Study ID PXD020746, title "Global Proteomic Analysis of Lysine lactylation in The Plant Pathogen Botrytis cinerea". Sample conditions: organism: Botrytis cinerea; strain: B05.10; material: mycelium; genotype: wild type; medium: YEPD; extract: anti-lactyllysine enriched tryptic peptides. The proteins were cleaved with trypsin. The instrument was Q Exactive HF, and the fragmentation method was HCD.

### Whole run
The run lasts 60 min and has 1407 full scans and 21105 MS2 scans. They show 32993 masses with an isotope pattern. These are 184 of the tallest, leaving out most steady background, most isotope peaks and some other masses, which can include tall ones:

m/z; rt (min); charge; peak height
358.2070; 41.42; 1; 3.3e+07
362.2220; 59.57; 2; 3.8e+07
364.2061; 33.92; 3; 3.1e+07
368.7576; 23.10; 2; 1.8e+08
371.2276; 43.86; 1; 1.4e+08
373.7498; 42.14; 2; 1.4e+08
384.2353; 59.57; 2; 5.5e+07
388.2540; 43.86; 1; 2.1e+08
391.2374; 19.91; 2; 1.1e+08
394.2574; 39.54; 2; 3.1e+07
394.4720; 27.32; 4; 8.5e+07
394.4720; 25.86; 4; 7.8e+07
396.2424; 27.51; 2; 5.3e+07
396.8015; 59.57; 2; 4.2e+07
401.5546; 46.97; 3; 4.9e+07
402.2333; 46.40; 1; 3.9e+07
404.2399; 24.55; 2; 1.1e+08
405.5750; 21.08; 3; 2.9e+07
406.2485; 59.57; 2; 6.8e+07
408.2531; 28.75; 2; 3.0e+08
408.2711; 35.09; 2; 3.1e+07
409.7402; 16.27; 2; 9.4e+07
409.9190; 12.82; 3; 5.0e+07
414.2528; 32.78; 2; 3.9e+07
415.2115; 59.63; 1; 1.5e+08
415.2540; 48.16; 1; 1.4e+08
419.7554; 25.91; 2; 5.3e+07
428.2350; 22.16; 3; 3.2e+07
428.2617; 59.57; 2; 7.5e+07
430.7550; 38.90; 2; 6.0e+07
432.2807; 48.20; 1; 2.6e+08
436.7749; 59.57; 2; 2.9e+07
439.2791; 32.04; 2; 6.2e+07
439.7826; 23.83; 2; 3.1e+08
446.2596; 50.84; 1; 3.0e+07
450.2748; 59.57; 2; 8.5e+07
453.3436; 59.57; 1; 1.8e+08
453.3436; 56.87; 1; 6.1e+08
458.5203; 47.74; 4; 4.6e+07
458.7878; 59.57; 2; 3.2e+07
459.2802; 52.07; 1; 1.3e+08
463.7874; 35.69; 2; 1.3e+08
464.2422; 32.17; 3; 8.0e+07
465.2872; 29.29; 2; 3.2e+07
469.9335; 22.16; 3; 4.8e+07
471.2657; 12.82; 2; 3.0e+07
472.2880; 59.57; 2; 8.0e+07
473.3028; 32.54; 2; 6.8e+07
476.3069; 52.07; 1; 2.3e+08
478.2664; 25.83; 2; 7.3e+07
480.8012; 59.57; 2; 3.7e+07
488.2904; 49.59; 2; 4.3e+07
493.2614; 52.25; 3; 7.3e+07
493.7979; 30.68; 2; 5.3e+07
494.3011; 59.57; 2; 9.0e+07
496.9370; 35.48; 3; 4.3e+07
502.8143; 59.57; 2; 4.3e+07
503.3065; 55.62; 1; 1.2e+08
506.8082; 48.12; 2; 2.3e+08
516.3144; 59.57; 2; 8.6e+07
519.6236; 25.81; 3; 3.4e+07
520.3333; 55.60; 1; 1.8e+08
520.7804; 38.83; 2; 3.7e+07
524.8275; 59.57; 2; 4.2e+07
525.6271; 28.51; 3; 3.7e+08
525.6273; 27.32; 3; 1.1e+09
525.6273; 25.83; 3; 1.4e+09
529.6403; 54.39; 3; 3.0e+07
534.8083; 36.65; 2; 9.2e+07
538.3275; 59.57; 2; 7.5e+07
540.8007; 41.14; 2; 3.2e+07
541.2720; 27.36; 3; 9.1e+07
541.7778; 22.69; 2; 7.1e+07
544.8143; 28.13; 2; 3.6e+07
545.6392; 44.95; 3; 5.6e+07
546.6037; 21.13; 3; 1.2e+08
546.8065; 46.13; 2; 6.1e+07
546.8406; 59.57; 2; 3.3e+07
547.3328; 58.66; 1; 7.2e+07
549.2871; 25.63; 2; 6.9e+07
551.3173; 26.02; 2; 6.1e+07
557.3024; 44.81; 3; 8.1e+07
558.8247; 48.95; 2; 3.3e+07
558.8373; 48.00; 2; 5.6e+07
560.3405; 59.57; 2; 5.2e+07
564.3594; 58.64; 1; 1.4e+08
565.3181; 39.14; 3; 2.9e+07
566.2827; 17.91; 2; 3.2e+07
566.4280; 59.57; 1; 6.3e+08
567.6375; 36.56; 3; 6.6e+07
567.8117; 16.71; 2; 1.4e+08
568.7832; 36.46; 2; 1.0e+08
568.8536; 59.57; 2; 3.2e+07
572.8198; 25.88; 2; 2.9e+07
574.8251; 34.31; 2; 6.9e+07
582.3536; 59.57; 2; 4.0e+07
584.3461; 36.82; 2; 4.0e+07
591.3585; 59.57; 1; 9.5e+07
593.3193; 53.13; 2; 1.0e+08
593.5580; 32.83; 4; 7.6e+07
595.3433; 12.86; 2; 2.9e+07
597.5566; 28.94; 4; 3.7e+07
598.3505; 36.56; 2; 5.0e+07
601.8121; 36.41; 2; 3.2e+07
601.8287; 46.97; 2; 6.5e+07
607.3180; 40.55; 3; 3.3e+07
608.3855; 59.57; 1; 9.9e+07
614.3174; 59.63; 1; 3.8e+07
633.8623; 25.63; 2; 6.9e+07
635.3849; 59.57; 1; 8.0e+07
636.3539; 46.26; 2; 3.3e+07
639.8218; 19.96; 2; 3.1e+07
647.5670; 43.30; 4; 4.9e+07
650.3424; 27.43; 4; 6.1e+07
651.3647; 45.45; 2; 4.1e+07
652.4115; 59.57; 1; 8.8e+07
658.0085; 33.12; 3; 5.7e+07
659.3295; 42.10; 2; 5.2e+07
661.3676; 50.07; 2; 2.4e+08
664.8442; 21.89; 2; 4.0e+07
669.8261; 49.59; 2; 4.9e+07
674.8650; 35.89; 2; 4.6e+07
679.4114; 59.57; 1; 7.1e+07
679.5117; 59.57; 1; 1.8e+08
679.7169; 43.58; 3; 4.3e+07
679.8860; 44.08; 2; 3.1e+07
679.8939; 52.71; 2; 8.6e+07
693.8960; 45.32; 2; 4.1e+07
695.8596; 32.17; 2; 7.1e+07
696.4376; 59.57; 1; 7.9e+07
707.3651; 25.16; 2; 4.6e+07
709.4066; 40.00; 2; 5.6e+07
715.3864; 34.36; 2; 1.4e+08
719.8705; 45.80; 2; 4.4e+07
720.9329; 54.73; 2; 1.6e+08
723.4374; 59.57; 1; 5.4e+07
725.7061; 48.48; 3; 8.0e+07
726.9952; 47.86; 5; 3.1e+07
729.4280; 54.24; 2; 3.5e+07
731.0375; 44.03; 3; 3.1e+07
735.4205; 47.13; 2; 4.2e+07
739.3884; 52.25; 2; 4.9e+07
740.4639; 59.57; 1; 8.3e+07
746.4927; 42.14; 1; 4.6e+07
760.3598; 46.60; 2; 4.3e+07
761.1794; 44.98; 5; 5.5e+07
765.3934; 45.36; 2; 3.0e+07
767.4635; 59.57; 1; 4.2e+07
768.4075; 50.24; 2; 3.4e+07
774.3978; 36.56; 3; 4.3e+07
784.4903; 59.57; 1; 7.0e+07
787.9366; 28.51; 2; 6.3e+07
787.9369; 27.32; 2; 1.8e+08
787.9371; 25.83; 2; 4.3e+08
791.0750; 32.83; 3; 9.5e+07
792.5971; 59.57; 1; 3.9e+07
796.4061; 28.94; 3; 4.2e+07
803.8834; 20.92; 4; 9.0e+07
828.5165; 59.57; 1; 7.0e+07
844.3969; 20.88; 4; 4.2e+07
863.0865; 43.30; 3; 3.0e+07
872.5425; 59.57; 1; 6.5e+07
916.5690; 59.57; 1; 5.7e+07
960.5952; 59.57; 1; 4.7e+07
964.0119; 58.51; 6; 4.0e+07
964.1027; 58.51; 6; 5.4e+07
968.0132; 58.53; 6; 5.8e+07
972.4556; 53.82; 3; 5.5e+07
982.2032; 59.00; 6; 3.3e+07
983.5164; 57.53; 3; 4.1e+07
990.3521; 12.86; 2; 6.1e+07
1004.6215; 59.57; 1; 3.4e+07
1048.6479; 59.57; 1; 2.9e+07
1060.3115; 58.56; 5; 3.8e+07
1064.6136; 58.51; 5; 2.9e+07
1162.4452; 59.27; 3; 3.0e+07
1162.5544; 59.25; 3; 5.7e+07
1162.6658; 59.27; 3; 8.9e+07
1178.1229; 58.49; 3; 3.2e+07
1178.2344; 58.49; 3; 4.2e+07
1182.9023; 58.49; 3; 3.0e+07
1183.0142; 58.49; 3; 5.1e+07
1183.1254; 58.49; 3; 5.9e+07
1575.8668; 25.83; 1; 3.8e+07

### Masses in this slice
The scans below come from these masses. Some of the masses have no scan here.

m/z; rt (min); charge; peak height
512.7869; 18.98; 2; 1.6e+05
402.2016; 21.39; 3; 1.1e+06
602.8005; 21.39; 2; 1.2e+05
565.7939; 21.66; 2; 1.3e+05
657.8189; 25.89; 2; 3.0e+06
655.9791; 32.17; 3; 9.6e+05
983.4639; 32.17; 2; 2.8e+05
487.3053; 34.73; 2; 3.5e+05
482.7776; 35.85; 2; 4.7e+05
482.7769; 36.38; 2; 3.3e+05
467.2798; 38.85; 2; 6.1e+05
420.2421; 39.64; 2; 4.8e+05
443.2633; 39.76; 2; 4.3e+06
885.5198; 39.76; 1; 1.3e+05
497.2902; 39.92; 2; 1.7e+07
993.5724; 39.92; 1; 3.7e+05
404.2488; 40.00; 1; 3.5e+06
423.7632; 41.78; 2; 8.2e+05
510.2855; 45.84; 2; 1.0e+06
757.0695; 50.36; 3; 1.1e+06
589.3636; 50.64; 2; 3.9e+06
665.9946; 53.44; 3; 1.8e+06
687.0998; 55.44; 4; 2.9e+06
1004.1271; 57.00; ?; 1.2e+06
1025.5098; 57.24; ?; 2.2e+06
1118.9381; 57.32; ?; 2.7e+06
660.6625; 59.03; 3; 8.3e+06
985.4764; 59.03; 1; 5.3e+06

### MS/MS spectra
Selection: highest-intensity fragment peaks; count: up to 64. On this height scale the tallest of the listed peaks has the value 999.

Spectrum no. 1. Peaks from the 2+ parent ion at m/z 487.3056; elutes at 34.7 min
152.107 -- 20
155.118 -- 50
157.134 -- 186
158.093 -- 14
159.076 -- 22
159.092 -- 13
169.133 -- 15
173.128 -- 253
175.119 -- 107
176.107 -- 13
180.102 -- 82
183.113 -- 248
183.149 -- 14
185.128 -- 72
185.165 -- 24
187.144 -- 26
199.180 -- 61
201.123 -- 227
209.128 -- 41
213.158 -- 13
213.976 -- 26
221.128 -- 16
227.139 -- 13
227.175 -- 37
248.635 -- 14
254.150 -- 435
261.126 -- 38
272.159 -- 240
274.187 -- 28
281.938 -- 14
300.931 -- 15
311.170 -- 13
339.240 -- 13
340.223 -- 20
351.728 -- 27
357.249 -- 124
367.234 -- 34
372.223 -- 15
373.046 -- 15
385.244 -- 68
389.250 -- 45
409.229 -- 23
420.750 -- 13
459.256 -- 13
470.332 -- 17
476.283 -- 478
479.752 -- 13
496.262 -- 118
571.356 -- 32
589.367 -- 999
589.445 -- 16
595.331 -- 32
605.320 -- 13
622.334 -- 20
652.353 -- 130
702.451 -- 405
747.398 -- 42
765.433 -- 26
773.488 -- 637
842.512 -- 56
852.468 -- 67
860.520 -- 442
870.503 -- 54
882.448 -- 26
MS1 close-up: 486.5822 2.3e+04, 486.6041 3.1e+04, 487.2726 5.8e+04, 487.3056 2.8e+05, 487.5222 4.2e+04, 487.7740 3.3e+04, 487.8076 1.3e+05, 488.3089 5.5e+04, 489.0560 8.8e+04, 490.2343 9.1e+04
Proposed sequence: LSAILSK(hib)R - very likely
Identified fragments: {"175.119": "y1", "389.250": "y2", "476.283": "y3", "589.367": "y4", "702.451": "y5", "351.728": "y5(2+)", "773.488": "y6", "860.520": "y7", "201.123": "b2", "272.159": "b3", "385.244": "b4", "158.093": "y1-NH3", "372.223": "y2-NH3", "459.256": "y3-NH3", "571.356": "y4-H2O", "842.512": "y7-H2O", "183.113": "b2-H2O", "254.150": "b3-H2O", "367.234": "b4-H2O", "173.128": "a2", "357.249": "a4", "157.134": "int. AI-CO", "159.076": "int. SA", "185.128": "int. AI", "199.180": "int. IL-CO", "227.175": "int. IL"}

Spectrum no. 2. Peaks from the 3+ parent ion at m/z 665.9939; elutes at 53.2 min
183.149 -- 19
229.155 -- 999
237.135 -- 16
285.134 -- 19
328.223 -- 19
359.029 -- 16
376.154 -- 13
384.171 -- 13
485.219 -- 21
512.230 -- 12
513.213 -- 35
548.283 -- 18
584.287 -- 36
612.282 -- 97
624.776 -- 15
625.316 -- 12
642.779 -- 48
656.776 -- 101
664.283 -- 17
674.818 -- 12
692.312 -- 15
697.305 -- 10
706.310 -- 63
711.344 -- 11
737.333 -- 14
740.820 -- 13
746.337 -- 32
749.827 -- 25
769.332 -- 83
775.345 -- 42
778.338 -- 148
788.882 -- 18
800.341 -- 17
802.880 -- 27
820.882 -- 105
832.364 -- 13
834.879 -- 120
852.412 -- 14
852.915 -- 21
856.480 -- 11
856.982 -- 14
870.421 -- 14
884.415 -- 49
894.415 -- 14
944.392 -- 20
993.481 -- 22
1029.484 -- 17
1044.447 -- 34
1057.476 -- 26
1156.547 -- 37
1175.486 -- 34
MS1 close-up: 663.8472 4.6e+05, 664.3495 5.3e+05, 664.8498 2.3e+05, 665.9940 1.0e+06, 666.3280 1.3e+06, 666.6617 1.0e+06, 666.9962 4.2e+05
Proposed sequence: LDM(ox)HVYGPDMHVSGIVPL - near certain
Identified fragments: {"229.155": "y2", "328.223": "y3", "376.154": "b3", "513.213": "b4", "612.282": "b5", "775.345": "b6", "832.364": "b7", "1044.447": "b9", "1175.486": "b10", "656.776": "b11(2+)", "706.310": "b12(2+)", "749.827": "b13(2+)", "778.338": "b14(2+)", "834.879": "b15(2+)", "884.415": "b16(2+)", "548.283": "b5-CH4SO", "711.344": "b6-CH4SO", "697.305": "b12-H2O(2+)", "740.820": "b13-H2O(2+)", "769.332": "b14-H2O(2+)", "485.219": "a4", "584.287": "a5", "237.135": "int. HV", "384.171": "int. M(ox)HV"}

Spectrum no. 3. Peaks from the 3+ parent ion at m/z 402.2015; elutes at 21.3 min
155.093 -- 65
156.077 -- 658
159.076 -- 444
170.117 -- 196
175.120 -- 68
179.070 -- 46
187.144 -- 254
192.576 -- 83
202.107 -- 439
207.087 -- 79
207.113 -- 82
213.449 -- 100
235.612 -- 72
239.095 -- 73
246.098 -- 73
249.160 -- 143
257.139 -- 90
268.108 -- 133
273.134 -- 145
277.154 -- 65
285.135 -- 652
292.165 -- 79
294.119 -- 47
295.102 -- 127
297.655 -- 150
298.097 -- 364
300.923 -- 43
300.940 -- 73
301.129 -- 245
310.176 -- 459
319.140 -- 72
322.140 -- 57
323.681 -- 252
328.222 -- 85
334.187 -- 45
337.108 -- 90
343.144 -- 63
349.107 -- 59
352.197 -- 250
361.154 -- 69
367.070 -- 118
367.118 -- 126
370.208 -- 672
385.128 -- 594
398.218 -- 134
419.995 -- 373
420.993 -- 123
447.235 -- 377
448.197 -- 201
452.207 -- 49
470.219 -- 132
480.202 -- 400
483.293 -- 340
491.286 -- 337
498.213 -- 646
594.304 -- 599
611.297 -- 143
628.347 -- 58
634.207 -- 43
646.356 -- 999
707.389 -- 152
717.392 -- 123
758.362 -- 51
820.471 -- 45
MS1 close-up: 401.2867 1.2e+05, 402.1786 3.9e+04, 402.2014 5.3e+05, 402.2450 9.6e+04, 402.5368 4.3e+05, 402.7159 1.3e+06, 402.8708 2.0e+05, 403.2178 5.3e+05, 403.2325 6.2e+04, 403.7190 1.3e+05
Proposed sequence: HC(cam)SLIFHYK - near certain
Identified fragments: {"310.176": "y2", "447.235": "y3", "594.304": "y4", "297.655": "y4(2+)", "707.389": "y5", "820.471": "y6", "298.097": "b2", "385.128": "b3", "498.213": "b4", "611.297": "b5", "758.362": "b6", "292.165": "y2-H2O", "367.118": "b3-H2O", "480.202": "b4-H2O", "470.219": "a4", "343.144": "int. C(cam)SL-H2O", "361.154": "int. C(cam)SL", "398.218": "int. IFH", "448.197": "int. FHY"}

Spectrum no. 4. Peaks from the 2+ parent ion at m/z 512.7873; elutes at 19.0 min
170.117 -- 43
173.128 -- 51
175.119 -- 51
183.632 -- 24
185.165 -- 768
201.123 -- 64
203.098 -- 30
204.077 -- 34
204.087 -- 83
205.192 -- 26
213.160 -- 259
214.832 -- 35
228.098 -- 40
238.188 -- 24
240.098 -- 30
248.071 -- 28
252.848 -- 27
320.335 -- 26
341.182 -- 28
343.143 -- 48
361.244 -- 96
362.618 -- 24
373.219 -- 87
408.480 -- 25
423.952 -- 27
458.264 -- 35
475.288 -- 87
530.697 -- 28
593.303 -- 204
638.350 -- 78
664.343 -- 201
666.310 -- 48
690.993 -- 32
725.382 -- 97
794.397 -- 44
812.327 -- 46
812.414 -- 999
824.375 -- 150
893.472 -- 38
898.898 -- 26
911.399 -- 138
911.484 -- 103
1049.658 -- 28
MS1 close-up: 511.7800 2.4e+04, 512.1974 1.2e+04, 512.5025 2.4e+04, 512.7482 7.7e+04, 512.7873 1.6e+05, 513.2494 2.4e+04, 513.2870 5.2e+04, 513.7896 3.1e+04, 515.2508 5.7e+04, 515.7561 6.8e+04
Proposed sequence: IVSSYNK(hib)K - very likely
Identified fragments: {"361.244": "y2", "475.288": "y3", "638.350": "y4", "725.382": "y5", "812.414": "y6", "911.484": "y7", "213.160": "b2", "458.264": "y3-NH3", "794.397": "y6-H2O", "893.472": "y7-H2O", "185.165": "a2"}

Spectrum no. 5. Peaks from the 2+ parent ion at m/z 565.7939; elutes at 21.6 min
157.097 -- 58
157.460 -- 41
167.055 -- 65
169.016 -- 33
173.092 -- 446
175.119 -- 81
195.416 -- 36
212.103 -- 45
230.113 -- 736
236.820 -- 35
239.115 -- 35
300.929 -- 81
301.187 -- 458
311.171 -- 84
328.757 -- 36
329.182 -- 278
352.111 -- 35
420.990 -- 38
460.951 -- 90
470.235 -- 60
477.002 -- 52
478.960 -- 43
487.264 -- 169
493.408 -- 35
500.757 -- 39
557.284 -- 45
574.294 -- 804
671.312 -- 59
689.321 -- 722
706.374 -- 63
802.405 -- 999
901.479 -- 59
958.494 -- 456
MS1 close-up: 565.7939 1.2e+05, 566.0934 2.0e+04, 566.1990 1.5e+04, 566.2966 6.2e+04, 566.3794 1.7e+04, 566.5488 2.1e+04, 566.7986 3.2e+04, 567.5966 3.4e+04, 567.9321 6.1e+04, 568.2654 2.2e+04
Proposed sequence: TAGVLDSPNTR - near certain
Identified fragments: {"175.119": "y1", "487.264": "y4", "574.294": "y5", "689.321": "y6", "802.405": "y7", "901.479": "y8", "958.494": "y9", "173.092": "b2", "230.113": "b3", "329.182": "b4", "470.235": "y4-NH3", "671.312": "y6-H2O", "212.103": "b3-H2O", "311.171": "b4-H2O", "301.187": "a4", "157.097": "int. GV"}

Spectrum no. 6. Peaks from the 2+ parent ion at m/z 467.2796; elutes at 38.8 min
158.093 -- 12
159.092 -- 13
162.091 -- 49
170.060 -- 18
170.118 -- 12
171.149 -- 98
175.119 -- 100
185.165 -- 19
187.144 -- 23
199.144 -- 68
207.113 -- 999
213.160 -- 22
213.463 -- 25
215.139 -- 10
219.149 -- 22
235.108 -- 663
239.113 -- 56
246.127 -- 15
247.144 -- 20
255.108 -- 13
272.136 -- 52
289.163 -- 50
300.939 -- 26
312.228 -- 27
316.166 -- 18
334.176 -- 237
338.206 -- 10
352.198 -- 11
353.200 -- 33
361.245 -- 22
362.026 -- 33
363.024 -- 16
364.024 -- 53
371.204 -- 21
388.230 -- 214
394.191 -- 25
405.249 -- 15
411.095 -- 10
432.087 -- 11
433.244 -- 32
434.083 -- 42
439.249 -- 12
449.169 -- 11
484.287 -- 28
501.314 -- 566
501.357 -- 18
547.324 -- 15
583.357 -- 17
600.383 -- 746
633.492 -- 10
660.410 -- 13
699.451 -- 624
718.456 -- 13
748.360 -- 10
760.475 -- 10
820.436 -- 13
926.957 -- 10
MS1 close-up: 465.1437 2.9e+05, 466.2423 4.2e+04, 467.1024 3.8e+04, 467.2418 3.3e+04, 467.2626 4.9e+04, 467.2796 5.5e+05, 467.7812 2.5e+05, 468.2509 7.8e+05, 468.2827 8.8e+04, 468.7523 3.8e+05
Proposed sequence: SFVVLVNR - near certain
Identified fragments: {"175.119": "y1", "289.163": "y2", "388.230": "y3", "501.314": "y4", "600.383": "y5", "699.451": "y6", "235.108": "b2", "334.176": "b3", "433.244": "b4", "158.093": "y1-NH3", "272.136": "y2-NH3", "371.204": "y3-NH3", "484.287": "y4-NH3", "583.357": "y5-NH3", "316.166": "b3-H2O", "207.113": "a2", "405.249": "a4", "171.149": "int. VV-CO", "185.165": "int. VL-CO", "199.144": "int. VV", "213.160": "int. VL", "219.149": "int. FV-CO", "247.144": "int. FV", "312.228": "int. VVL"}

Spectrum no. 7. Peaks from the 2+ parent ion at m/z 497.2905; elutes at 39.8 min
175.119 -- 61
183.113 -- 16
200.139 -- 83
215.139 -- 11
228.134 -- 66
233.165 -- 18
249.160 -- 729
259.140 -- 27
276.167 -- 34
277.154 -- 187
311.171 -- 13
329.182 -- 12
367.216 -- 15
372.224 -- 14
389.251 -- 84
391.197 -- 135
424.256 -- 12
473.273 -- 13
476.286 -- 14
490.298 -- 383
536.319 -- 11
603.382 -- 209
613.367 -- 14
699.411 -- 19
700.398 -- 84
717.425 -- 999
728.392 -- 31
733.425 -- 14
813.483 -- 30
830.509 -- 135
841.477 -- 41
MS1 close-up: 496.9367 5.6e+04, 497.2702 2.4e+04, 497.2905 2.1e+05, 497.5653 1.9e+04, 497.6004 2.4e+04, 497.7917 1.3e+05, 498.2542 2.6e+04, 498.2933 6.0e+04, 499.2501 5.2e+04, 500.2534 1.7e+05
Proposed sequence: YLNITLTR - near certain
Identified fragments: {"175.119": "y1", "276.167": "y2", "389.251": "y3", "490.298": "y4", "603.382": "y5", "717.425": "y6", "830.509": "y7", "277.154": "b2", "391.197": "b3", "372.224": "y3-NH3", "473.273": "y4-NH3", "699.411": "y6-H2O", "813.483": "y7-NH3", "700.398": "b6-H2O", "249.160": "a2", "200.139": "int. LN-CO", "215.139": "int. IT", "228.134": "int. LN", "311.171": "int. NIT-H2O", "329.182": "int. NIT"}

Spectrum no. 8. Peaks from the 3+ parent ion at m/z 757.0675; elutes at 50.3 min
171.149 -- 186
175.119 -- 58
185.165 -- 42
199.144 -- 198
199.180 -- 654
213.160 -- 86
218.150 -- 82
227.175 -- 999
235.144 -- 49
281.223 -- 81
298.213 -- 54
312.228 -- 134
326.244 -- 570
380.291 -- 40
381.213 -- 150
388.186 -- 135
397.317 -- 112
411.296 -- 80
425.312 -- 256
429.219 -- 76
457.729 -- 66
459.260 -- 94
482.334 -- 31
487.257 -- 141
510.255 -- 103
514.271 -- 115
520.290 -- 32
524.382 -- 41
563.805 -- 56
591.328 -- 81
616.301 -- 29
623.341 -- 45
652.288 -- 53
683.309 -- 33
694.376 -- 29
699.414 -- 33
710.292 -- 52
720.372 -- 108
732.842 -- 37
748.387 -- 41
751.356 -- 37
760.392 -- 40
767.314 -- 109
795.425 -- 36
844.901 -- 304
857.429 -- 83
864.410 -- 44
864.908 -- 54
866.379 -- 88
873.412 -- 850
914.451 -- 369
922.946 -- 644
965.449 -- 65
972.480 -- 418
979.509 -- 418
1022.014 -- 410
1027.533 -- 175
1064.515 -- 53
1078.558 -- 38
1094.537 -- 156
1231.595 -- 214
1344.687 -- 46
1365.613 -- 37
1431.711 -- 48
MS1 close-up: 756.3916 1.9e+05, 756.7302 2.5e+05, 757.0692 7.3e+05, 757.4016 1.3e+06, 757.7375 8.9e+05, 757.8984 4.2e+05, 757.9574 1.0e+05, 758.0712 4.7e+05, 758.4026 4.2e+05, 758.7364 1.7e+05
Proposed sequence: LLVVVGPC(cam)SLHDPSTAIEYAK - near certain
Identified fragments: {"218.150": "y2", "381.213": "y3", "510.255": "y4", "623.341": "y5", "694.376": "y6", "795.425": "y7", "979.509": "y9", "1094.537": "y10", "1231.595": "y11", "616.301": "y11(2+)", "1344.687": "y12", "1431.711": "y13", "844.901": "y15(2+)", "873.412": "y16(2+)", "922.946": "y17(2+)", "972.480": "y18(2+)", "1022.014": "y19(2+)", "1078.558": "y20(2+)", "227.175": "b2", "326.244": "b3", "425.312": "b4", "524.382": "b5", "864.410": "y16-H2O(2+)", "199.180": "a2", "397.317": "a4", "171.149": "int. VV-CO", "185.165": "int. LV-CO", "199.144": "int. VV", "213.160": "int. LV", "298.213": "int. VVV", "312.228": "int. LVV", "411.296": "int. LVVV", "710.292": "int. PC(cam)SLHD", "864.908": "y16-H2O(2+) 13C"}

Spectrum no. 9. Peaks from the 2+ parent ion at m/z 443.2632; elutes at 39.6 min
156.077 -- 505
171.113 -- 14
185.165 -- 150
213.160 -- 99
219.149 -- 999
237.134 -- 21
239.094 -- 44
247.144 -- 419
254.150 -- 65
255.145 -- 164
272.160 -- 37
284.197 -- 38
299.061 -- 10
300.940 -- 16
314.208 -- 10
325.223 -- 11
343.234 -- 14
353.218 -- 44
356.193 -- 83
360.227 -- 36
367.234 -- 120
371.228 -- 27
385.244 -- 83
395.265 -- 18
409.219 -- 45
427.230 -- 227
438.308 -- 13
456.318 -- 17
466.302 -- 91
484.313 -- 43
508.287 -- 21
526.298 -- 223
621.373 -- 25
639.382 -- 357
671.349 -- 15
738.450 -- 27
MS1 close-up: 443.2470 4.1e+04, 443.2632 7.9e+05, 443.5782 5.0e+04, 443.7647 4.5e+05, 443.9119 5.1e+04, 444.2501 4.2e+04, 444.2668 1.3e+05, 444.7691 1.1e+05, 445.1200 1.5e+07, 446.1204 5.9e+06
Proposed sequence: FVIVATVH - near certain
Identified fragments: {"156.077": "y1", "255.145": "y2", "356.193": "y3", "427.230": "y4", "526.298": "y5", "639.382": "y6", "738.450": "y7", "247.144": "b2", "360.227": "b3", "237.134": "y2-H2O", "409.219": "y4-H2O", "508.287": "y5-H2O", "621.373": "y6-H2O", "219.149": "a2", "171.113": "int. VA", "185.165": "int. VI-CO", "213.160": "int. VI", "254.150": "int. VAT-H2O", "272.160": "int. VAT", "284.197": "int. IVA", "371.228": "int. VATV", "385.244": "int. IVAT"}

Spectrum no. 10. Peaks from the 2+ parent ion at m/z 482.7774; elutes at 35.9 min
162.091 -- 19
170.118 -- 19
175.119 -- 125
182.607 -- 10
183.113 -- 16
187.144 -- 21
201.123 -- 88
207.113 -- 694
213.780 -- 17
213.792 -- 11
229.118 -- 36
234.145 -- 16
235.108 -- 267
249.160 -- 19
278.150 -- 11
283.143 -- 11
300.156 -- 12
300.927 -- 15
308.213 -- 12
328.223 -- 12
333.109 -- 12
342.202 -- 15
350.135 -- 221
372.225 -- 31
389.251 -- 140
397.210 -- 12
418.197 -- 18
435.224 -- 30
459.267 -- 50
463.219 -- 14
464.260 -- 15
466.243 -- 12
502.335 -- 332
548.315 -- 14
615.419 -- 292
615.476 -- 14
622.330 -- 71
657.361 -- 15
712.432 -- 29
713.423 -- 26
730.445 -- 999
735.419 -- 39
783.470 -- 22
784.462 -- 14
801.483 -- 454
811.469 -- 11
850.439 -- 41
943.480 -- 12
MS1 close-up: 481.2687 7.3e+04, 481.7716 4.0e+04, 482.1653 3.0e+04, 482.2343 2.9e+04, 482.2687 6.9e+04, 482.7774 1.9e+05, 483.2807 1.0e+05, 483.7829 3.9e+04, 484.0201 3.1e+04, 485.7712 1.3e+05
Proposed sequence: YADLLK(hib)R - very likely
Identified fragments: {"175.119": "y1", "389.251": "y2", "502.335": "y3", "615.419": "y4", "308.213": "y4(2+)", "730.445": "y5", "801.483": "y6", "235.108": "b2", "350.135": "b3", "463.219": "b4", "372.225": "y2-NH3", "712.432": "y5-H2O", "713.423": "y5-NH3", "783.470": "y6-H2O", "784.462": "y6-NH3", "207.113": "a2", "435.224": "a4", "201.123": "int. DL-CO", "229.118": "int. DL", "300.156": "int. ADL", "328.223": "int. LK(hib)", "342.202": "int. DLL"}

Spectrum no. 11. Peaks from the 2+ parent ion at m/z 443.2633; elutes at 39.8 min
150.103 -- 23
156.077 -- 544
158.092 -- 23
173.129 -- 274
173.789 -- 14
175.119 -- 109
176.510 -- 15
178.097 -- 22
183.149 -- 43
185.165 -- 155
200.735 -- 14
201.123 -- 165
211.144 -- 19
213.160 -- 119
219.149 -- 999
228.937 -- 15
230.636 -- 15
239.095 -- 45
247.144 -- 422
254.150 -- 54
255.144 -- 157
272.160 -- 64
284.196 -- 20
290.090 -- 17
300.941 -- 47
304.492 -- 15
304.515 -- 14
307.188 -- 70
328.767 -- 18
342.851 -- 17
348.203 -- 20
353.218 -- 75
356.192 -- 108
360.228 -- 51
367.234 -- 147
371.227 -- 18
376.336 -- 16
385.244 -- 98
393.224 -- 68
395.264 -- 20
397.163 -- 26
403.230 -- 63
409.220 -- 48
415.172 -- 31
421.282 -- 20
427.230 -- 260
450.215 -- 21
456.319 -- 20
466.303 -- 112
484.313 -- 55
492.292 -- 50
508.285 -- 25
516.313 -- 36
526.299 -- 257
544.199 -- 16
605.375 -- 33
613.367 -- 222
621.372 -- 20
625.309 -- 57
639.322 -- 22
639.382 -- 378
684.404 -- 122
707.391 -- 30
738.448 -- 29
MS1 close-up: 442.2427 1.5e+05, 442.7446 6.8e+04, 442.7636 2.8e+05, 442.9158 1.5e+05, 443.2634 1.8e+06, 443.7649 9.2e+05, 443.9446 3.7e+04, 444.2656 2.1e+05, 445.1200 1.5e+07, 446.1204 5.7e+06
The same precursor as scan 9 and at about the same time. Recurring here: scan 9's b3, y1, y2, y3, y4, y5, y6 and y7.
Proposed sequence: FVIVATVH - near certain
Identified fragments: {"156.077": "y1", "255.144": "y2", "356.192": "y3", "427.230": "y4", "526.299": "y5", "639.382": "y6", "738.448": "y7", "247.144": "b2", "360.228": "b3", "409.220": "y4-H2O", "508.285": "y5-H2O", "621.372": "y6-H2O", "613.367": "b6-H2O", "219.149": "a2", "173.129": "int. TV-CO", "185.165": "int. VI-CO", "201.123": "int. TV", "213.160": "int. VI", "254.150": "int. VAT-H2O", "272.160": "int. VAT", "284.196": "int. IVA", "371.227": "int. VATV", "385.244": "int. IVAT"}

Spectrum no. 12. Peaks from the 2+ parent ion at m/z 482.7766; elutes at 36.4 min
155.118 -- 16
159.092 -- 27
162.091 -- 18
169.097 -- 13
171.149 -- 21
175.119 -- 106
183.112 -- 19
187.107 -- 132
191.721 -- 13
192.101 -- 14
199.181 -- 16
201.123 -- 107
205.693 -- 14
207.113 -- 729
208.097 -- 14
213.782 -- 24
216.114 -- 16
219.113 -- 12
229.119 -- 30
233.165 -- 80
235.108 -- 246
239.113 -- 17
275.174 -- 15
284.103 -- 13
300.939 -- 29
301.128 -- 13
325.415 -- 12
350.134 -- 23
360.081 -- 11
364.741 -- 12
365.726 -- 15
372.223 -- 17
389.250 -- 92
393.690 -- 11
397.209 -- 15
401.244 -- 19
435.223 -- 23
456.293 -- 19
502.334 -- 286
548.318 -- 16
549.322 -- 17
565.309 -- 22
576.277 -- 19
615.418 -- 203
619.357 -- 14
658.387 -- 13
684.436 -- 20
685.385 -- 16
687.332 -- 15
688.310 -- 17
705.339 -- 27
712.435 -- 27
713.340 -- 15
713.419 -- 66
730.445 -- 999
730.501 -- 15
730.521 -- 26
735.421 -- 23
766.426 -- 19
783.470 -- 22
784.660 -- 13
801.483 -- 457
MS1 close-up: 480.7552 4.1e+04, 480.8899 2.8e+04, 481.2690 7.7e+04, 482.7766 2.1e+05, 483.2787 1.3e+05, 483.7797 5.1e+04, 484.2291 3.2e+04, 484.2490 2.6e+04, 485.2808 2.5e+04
The same precursor as scan 10. Shared peaks include scan 10's b2, b3, y1, y2, y3, y4, y5 and y6.
Proposed sequence: YADLLK(hib)R - very likely
Identified fragments: {"175.119": "y1", "389.250": "y2", "502.334": "y3", "615.418": "y4", "730.445": "y5", "365.726": "y5(2+)", "801.483": "y6", "401.244": "y6(2+)", "235.108": "b2", "350.134": "b3", "372.223": "y2-NH3", "712.435": "y5-H2O", "713.419": "y5-NH3", "783.470": "y6-H2O", "207.113": "a2", "201.123": "int. DL-CO", "229.119": "int. DL"}

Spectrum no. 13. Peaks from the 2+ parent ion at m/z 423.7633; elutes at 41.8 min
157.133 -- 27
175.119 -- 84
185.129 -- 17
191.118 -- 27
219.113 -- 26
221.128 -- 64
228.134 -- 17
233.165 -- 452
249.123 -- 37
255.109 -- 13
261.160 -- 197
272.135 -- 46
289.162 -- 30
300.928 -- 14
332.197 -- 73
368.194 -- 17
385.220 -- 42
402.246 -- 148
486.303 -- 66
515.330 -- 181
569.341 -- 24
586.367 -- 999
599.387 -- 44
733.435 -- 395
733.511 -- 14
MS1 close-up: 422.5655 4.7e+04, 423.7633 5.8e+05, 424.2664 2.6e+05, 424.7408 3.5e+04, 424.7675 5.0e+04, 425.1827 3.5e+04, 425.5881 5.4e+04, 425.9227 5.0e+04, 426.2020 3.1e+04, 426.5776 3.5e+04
Proposed sequence: IFAILNR - very likely
Identified fragments: {"175.119": "y1", "289.162": "y2", "402.246": "y3", "515.330": "y4", "586.367": "y5", "733.435": "y6", "261.160": "b2", "332.197": "b3", "272.135": "y2-NH3", "385.220": "y3-NH3", "569.341": "y5-NH3", "233.165": "a2", "157.133": "int. AI-CO", "185.129": "int. AI", "191.118": "int. FA-CO", "219.113": "int. FA", "228.134": "int. LN"}

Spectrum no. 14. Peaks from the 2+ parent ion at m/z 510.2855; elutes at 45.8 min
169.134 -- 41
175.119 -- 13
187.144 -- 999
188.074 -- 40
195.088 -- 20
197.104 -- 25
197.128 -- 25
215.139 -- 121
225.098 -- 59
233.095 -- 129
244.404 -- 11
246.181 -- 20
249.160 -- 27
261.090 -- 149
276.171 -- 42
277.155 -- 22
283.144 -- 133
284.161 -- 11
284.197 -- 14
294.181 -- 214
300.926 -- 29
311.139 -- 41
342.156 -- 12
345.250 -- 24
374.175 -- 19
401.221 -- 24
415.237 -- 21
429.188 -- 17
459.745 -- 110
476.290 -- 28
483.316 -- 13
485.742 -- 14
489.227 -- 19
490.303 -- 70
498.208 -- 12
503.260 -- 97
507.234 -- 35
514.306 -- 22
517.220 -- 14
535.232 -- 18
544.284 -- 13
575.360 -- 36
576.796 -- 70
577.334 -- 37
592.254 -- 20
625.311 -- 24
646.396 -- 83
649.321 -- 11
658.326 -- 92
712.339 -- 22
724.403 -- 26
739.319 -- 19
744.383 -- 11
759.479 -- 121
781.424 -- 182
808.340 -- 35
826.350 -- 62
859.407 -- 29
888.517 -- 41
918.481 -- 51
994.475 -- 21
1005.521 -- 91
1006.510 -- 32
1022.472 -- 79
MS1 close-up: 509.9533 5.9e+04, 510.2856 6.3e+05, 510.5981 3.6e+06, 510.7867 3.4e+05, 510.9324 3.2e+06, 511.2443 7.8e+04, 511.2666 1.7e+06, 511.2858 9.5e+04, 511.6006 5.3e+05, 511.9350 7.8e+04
Proposed sequence: MELAVMVVK - near certain
Identified fragments: {"246.181": "y2", "345.250": "y3", "476.290": "y4", "575.360": "y5", "646.396": "y6", "759.479": "y7", "888.517": "y8", "261.090": "b2", "374.175": "b3", "544.284": "b5", "233.095": "a2"}

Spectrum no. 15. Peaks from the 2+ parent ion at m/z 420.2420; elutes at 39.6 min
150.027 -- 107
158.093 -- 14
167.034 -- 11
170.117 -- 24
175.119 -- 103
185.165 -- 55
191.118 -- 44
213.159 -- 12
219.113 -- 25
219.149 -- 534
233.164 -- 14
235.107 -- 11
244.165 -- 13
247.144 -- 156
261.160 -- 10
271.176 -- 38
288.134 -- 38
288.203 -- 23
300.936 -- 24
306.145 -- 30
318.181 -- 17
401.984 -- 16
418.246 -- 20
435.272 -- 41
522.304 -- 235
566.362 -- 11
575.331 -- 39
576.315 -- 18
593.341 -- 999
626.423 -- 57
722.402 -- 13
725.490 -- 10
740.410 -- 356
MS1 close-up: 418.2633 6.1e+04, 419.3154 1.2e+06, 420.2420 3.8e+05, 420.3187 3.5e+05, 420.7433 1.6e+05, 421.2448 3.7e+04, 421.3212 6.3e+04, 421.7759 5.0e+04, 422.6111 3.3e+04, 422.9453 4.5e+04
Proposed sequence: VFASFIR - near certain
Identified fragments: {"175.119": "y1", "288.203": "y2", "435.272": "y3", "522.304": "y4", "593.341": "y5", "740.410": "y6", "247.144": "b2", "318.181": "b3", "158.093": "y1-NH3", "271.176": "y2-NH3", "418.246": "y3-NH3", "575.331": "y5-H2O", "576.315": "y5-NH3", "722.402": "y6-H2O", "219.149": "a2", "191.118": "int. FA-CO", "219.113": "int. FA", "233.164": "int. FI-CO", "235.107": "int. SF", "261.160": "int. FI", "288.134": "int. FAS-H2O", "306.145": "int. FAS"}

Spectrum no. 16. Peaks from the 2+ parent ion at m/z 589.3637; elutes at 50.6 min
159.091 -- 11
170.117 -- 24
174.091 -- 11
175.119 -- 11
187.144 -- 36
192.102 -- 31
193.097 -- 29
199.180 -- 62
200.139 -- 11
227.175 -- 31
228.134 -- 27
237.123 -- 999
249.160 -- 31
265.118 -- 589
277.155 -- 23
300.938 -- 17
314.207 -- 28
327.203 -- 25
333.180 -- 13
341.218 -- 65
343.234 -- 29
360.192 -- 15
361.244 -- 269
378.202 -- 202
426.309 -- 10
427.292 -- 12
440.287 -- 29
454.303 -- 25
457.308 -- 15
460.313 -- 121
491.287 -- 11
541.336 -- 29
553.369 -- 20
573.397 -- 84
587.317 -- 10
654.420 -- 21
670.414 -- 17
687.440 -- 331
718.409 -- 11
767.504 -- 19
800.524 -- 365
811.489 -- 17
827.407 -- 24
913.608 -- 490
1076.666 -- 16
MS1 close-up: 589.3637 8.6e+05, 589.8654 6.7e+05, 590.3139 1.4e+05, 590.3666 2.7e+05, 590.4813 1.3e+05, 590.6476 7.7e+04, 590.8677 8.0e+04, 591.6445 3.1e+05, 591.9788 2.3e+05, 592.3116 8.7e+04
Proposed sequence: TYLLNLVK(hib)K - likely; alternatively TYLLNLVKK(hib) - long shot
The fragments leave the site open.
Identified fragments (first sequence): {"361.244": "y2", "460.313": "y3", "573.397": "y4", "687.440": "y5", "800.524": "y6", "913.608": "y7", "457.308": "y7(2+)", "1076.666": "y8", "265.118": "b2", "378.202": "b3", "491.287": "b4", "718.409": "b6", "343.234": "y2-H2O", "670.414": "y5-NH3", "360.192": "b3-H2O", "587.317": "b5-H2O", "237.123": "a2", "199.180": "int. LL-CO", "200.139": "int. LN-CO", "227.175": "int. LL", "228.134": "int. LN", "249.160": "int. YL-CO", "277.155": "int. YL", "314.207": "int. VK(hib)", "327.203": "int. NLV", "341.218": "int. LLN", "427.292": "int. LVK(hib)", "440.287": "int. LNLV", "454.303": "int. LLNL", "541.336": "int. NLVK(hib)"}

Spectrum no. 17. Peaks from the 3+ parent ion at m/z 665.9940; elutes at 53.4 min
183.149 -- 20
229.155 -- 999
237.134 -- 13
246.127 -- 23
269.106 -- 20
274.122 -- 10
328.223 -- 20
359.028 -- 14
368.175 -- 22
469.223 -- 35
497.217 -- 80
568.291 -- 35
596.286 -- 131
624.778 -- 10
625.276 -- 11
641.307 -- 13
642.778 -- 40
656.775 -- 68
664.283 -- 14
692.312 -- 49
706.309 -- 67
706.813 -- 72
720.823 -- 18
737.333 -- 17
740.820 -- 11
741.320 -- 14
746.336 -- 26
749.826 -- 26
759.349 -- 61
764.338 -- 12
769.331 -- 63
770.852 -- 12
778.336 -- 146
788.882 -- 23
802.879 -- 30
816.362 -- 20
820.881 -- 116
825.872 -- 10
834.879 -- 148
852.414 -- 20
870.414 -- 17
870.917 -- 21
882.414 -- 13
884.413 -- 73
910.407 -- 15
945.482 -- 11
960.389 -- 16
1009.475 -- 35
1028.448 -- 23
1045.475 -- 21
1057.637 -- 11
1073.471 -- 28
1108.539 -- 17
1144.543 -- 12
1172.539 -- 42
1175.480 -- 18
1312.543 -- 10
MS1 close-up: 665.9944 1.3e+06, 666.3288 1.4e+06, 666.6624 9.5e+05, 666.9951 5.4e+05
Same precursor as scan 2 and at about the same time. A modification may sit on another residue here, which would move the fragments between the two sites. The peaks in common include that scan's b11(2+), b12(2+), b13(2+), b14(2+), b15(2+), b16(2+), y2 and y3.
Proposed sequence: LDMHVYGPDM(ox)HVSGIVPL - near certain
Identified fragments: {"229.155": "y2", "328.223": "y3", "497.217": "b4", "596.286": "b5", "759.349": "b6", "1028.448": "b9", "1175.480": "b10", "1312.543": "b11", "656.775": "b11(2+)", "706.309": "b12(2+)", "749.826": "b13(2+)", "778.336": "b14(2+)", "834.879": "b15(2+)", "884.413": "b16(2+)", "740.820": "b13-H2O(2+)", "769.331": "b14-H2O(2+)", "825.872": "b15-H2O(2+)", "469.223": "a4", "568.291": "a5", "237.134": "int. HV", "269.106": "int. MH", "368.175": "int. MHV", "706.813": "b12(2+) 13C", "741.320": "b13-H2O(2+) 13C"}

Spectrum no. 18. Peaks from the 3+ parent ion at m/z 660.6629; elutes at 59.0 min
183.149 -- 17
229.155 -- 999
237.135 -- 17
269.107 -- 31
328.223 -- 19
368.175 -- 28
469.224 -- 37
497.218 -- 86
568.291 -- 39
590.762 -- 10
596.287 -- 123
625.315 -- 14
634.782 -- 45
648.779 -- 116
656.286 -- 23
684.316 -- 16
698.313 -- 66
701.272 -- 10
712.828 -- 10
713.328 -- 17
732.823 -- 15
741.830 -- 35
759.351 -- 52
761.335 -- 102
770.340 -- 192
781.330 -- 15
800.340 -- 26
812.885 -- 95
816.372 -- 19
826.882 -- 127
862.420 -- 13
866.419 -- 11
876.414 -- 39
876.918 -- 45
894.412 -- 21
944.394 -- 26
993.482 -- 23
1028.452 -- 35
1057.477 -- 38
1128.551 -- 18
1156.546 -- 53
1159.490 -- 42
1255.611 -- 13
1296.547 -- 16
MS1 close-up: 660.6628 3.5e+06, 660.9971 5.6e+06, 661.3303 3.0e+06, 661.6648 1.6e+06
Compared with scan 2, the neutral mass is about 15.99 Da lighter. The peaks in common include that scan's y2 and y3. Shifted by that mass: that scan's b4 to 497.218, b5 to 596.287, b6 to 759.351, b7 to 816.372, b9 to 1028.452.
Proposed sequence: LDMHVYGPDMHVSGIVPL - near certain
Identified fragments: {"229.155": "y2", "328.223": "y3", "497.218": "b4", "596.287": "b5", "759.351": "b6", "816.372": "b7", "1028.452": "b9", "1159.490": "b10", "1296.547": "b11", "648.779": "b11(2+)", "698.313": "b12(2+)", "741.830": "b13(2+)", "770.340": "b14(2+)", "826.882": "b15(2+)", "876.414": "b16(2+)", "732.823": "b13-H2O(2+)", "761.335": "b14-H2O(2+)", "469.224": "a4", "568.291": "a5", "237.135": "int. HV", "269.107": "int. MH", "368.175": "int. MHV", "876.918": "b16(2+) 13C"}

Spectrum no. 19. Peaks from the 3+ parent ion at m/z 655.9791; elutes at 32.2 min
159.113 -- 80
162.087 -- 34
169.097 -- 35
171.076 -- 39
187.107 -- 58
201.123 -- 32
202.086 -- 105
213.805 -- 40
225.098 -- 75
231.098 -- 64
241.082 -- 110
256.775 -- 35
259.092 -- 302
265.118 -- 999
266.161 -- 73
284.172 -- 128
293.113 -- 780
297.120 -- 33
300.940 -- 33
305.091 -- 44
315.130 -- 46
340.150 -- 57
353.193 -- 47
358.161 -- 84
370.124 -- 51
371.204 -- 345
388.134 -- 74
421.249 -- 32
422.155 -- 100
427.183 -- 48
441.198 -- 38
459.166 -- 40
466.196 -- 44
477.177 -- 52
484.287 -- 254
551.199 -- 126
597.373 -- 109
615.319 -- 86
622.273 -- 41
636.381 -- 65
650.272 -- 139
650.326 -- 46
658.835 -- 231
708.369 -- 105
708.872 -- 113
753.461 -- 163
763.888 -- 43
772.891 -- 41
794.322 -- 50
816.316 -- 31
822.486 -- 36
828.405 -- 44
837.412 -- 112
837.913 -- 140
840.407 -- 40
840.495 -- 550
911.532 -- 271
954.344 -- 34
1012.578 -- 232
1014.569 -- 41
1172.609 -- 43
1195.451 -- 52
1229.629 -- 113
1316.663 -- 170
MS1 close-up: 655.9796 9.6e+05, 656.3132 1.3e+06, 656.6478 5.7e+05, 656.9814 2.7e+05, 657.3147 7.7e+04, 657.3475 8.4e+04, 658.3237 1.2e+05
Proposed sequence: YEEEVSGC(cam)TASVGIISHK - near certain
Identified fragments: {"284.172": "y2", "371.204": "y3", "484.287": "y4", "597.373": "y5", "753.461": "y7", "840.495": "y8", "911.532": "y9", "1012.578": "y10", "1172.609": "y11", "1229.629": "y12", "615.319": "y12(2+)", "1316.663": "y13", "658.835": "y13(2+)", "708.369": "y14(2+)", "772.891": "y15(2+)", "837.412": "y16(2+)", "293.113": "b2", "422.155": "b3", "551.199": "b4", "650.272": "b5", "794.322": "b7", "954.344": "b8", "266.161": "y2-H2O", "353.193": "y3-H2O", "636.381": "y6-H2O", "822.486": "y8-H2O", "650.326": "y13-NH3(2+)", "763.888": "y15-H2O(2+)", "828.405": "y16-H2O(2+)", "1195.451": "b11-H2O", "265.118": "a2", "622.273": "a5", "159.113": "int. VS-CO", "169.097": "int. VS-H2O", "187.107": "int. VS", "201.123": "int. IS", "225.098": "int. SH", "231.098": "int. EE-CO", "241.082": "int. EE-H2O", "259.092": "int. EE", "305.091": "int. SGC(cam)", "340.150": "int. EEV-H2O", "358.161": "int. EEV", "370.124": "int. EEE-H2O", "388.134": "int. EEE", "708.872": "y14(2+) 13C", "837.913": "y16(2+) 13C"}

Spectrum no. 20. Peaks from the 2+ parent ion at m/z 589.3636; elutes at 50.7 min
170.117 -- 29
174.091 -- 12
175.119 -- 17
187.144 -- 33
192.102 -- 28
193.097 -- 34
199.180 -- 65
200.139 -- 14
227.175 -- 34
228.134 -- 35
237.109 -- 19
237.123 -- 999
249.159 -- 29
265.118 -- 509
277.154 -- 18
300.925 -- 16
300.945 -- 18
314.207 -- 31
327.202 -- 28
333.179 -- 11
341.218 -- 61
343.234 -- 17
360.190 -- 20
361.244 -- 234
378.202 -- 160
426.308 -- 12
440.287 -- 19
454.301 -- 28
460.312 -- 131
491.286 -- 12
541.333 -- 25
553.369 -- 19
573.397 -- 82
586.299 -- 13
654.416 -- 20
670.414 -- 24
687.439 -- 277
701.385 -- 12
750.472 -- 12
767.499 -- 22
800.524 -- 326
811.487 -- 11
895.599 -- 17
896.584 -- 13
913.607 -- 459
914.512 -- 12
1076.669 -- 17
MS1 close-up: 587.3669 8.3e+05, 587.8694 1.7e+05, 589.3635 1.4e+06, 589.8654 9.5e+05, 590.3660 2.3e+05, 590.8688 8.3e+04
Proposed sequence: TYLLNLVK(hib)K - very likely
Identified fragments: {"361.244": "y2", "460.312": "y3", "573.397": "y4", "687.439": "y5", "800.524": "y6", "913.607": "y7", "1076.669": "y8", "265.118": "b2", "378.202": "b3", "491.286": "b4", "343.234": "y2-H2O", "670.414": "y5-NH3", "896.584": "y7-NH3", "360.190": "b3-H2O", "701.385": "b6-NH3", "237.123": "a2", "199.180": "int. LL-CO", "200.139": "int. LN-CO", "227.175": "int. LL", "228.134": "int. LN", "249.159": "int. YL-CO", "277.154": "int. YL", "314.207": "int. VK(hib)", "327.202": "int. NLV", "341.218": "int. LLN", "440.287": "int. LNLV", "454.301": "int. LLNL", "541.333": "int. NLVK(hib)"}

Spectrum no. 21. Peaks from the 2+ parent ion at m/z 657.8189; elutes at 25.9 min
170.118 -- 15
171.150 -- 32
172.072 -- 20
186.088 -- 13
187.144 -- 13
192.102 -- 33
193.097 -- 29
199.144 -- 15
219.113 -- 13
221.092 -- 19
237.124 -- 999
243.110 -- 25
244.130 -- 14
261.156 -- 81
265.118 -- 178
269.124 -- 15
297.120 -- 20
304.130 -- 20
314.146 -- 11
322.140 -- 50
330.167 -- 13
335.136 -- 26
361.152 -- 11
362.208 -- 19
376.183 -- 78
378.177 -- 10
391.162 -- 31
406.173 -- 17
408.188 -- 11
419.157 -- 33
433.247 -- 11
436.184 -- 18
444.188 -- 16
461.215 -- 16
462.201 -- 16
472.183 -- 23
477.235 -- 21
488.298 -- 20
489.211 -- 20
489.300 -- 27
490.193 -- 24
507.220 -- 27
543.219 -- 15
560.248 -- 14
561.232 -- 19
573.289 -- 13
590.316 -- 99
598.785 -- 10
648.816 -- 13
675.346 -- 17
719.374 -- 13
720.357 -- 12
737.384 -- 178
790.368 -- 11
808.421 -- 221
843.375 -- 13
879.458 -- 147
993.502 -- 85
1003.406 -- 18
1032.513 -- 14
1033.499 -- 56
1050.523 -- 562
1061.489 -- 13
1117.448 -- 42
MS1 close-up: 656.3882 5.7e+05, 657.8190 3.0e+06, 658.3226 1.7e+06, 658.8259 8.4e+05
Proposed sequence: TYGNAAFK(hib)DNK - very likely
Identified fragments: {"261.156": "y2", "376.183": "y3", "590.316": "y4", "737.384": "y5", "808.421": "y6", "879.458": "y7", "993.502": "y8", "1050.523": "y9", "265.118": "b2", "322.140": "b3", "436.184": "b4", "507.220": "b5", "244.130": "y2-NH3", "573.289": "y4-NH3", "719.374": "y5-H2O", "720.357": "y5-NH3", "1032.513": "y9-H2O", "1033.499": "y9-NH3", "598.785": "y10-NH3(2+)", "304.130": "b3-H2O", "419.157": "b4-NH3", "489.211": "b5-H2O", "490.193": "b5-NH3", "560.248": "b6-H2O", "561.232": "b6-NH3", "237.124": "a2", "408.188": "a4", "648.816": "parent-H2O(2+)", "172.072": "int. GN", "186.088": "int. NA", "193.097": "int. YG-CO", "219.113": "int. AF", "221.092": "int. YG", "243.110": "int. GNA", "314.146": "int. GNAA", "330.167": "int. K(hib)D", "335.136": "int. YGN", "362.208": "int. FK(hib)", "406.173": "int. YGNA", "433.247": "int. AFK(hib)", "477.235": "int. FK(hib)D"}

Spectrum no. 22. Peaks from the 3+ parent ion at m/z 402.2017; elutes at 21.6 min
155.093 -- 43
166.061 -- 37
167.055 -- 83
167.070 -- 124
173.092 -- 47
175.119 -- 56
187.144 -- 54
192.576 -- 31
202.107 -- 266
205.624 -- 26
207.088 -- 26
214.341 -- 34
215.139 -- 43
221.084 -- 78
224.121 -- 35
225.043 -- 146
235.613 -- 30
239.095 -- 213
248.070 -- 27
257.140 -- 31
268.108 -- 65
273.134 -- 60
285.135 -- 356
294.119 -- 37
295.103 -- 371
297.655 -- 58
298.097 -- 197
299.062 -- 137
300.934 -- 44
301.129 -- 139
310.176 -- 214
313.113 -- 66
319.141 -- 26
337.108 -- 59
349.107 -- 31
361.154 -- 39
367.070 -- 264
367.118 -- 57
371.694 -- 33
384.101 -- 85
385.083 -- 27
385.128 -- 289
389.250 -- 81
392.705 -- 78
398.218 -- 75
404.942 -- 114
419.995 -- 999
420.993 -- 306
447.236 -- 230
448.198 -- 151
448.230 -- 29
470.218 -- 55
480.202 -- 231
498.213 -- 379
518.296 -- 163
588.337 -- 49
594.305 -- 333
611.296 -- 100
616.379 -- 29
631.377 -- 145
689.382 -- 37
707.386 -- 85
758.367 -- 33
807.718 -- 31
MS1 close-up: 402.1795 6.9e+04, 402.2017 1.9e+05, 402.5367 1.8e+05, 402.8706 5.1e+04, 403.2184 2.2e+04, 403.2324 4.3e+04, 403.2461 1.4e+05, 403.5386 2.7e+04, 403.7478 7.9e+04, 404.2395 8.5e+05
The same precursor as scan 3 and at about the same time. Recurring here: scan 3's b4, b5, b6, y2, y3, y4, y4(2+) and y5.
Proposed sequence: HC(cam)SLIFHYK - near certain
Identified fragments: {"310.176": "y2", "447.236": "y3", "224.121": "y3(2+)", "594.305": "y4", "297.655": "y4(2+)", "707.386": "y5", "298.097": "b2", "385.128": "b3", "498.213": "b4", "611.296": "b5", "758.367": "b6", "367.118": "b3-H2O", "480.202": "b4-H2O", "470.218": "a4", "361.154": "int. C(cam)SL", "398.218": "int. IFH", "448.198": "int. FHY"}

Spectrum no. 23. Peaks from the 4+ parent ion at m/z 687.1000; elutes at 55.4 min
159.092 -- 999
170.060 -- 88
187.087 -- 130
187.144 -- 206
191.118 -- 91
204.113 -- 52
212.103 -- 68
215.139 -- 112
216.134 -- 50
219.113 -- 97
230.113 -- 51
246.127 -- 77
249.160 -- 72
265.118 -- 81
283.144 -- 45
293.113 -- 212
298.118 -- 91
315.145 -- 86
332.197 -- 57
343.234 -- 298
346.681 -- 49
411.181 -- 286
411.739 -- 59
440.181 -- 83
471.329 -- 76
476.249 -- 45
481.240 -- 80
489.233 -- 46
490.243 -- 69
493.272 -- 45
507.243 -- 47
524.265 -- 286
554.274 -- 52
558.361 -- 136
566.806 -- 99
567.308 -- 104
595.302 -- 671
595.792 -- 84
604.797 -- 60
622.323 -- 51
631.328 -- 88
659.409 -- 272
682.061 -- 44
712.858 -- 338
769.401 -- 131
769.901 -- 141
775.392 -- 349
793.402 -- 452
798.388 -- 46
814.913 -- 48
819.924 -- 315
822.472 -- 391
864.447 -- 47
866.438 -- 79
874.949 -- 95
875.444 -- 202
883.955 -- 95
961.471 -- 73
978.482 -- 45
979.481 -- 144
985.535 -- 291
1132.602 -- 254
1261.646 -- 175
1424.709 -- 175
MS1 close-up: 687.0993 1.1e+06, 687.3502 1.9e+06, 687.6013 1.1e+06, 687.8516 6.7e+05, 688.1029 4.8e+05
Proposed sequence: C(cam)IHIAPTWQTLYEFYYTSKPVK - near certain
Identified fragments: {"343.234": "y3", "471.329": "y4", "558.361": "y5", "659.409": "y6", "822.472": "y7", "411.739": "y7(2+)", "985.535": "y8", "493.272": "y8(2+)", "1132.602": "y9", "566.806": "y9(2+)", "1261.646": "y10", "631.328": "y10(2+)", "1424.709": "y11", "712.858": "y11(2+)", "769.401": "y12(2+)", "819.924": "y13(2+)", "883.955": "y14(2+)", "411.181": "b3", "524.265": "b4", "595.302": "b5", "346.681": "b6(2+)", "793.402": "b7", "979.481": "b8", "490.243": "b8(2+)", "554.274": "b9(2+)", "604.797": "b10(2+)", "622.323": "y10-H2O(2+)", "874.949": "y14-H2O(2+)", "875.444": "y14-NH3(2+)", "775.392": "b7-H2O", "961.471": "b8-H2O", "481.240": "b8-H2O(2+)", "595.792": "b10-H2O(2+)", "798.388": "b13-H2O(2+)", "246.127": "a2", "567.308": "a5", "187.144": "int. TL-CO", "212.103": "int. QT-H2O", "215.139": "int. TL", "216.134": "int. SK", "230.113": "int. QT", "265.118": "int. YT", "293.113": "int. YE", "315.145": "int. WQ", "440.181": "int. YEF", "507.243": "int. TLYE", "159.092": "Imm-W", "769.901": "y12(2+) 13C"}

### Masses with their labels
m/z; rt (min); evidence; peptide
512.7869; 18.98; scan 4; IVSSYNK(hib)K
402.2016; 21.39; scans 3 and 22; HC(cam)SLIFHYK
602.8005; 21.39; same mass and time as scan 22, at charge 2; HC(cam)SLIFHYK
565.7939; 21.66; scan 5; TAGVLDSPNTR
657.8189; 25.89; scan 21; TYGNAAFK(hib)DNK
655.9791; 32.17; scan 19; YEEEVSGC(cam)TASVGIISHK
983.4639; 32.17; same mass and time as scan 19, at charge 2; YEEEVSGC(cam)TASVGIISHK
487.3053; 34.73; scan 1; LSAILSK(hib)R
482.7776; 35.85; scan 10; YADLLK(hib)R
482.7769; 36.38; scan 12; YADLLK(hib)R
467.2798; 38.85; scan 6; SFVVLVNR
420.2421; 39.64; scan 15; VFASFIR
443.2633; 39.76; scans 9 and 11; FVIVATVH
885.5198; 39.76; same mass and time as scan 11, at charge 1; FVIVATVH
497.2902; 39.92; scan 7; YLNITLTR
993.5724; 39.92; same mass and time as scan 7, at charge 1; YLNITLTR
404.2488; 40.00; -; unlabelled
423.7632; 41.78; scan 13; IFAILNR
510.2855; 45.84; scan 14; MELAVMVVK
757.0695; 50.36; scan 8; LLVVVGPC(cam)SLHDPSTAIEYAK
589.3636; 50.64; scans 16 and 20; TYLLNLVK(hib)K
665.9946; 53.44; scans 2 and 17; LDM(ox)HVYGPDMHVSGIVPL
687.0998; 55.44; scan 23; C(cam)IHIAPTWQTLYEFYYTSKPVK
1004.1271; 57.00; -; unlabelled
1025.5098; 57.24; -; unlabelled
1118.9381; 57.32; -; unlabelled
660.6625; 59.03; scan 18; LDMHVYGPDMHVSGIVPL
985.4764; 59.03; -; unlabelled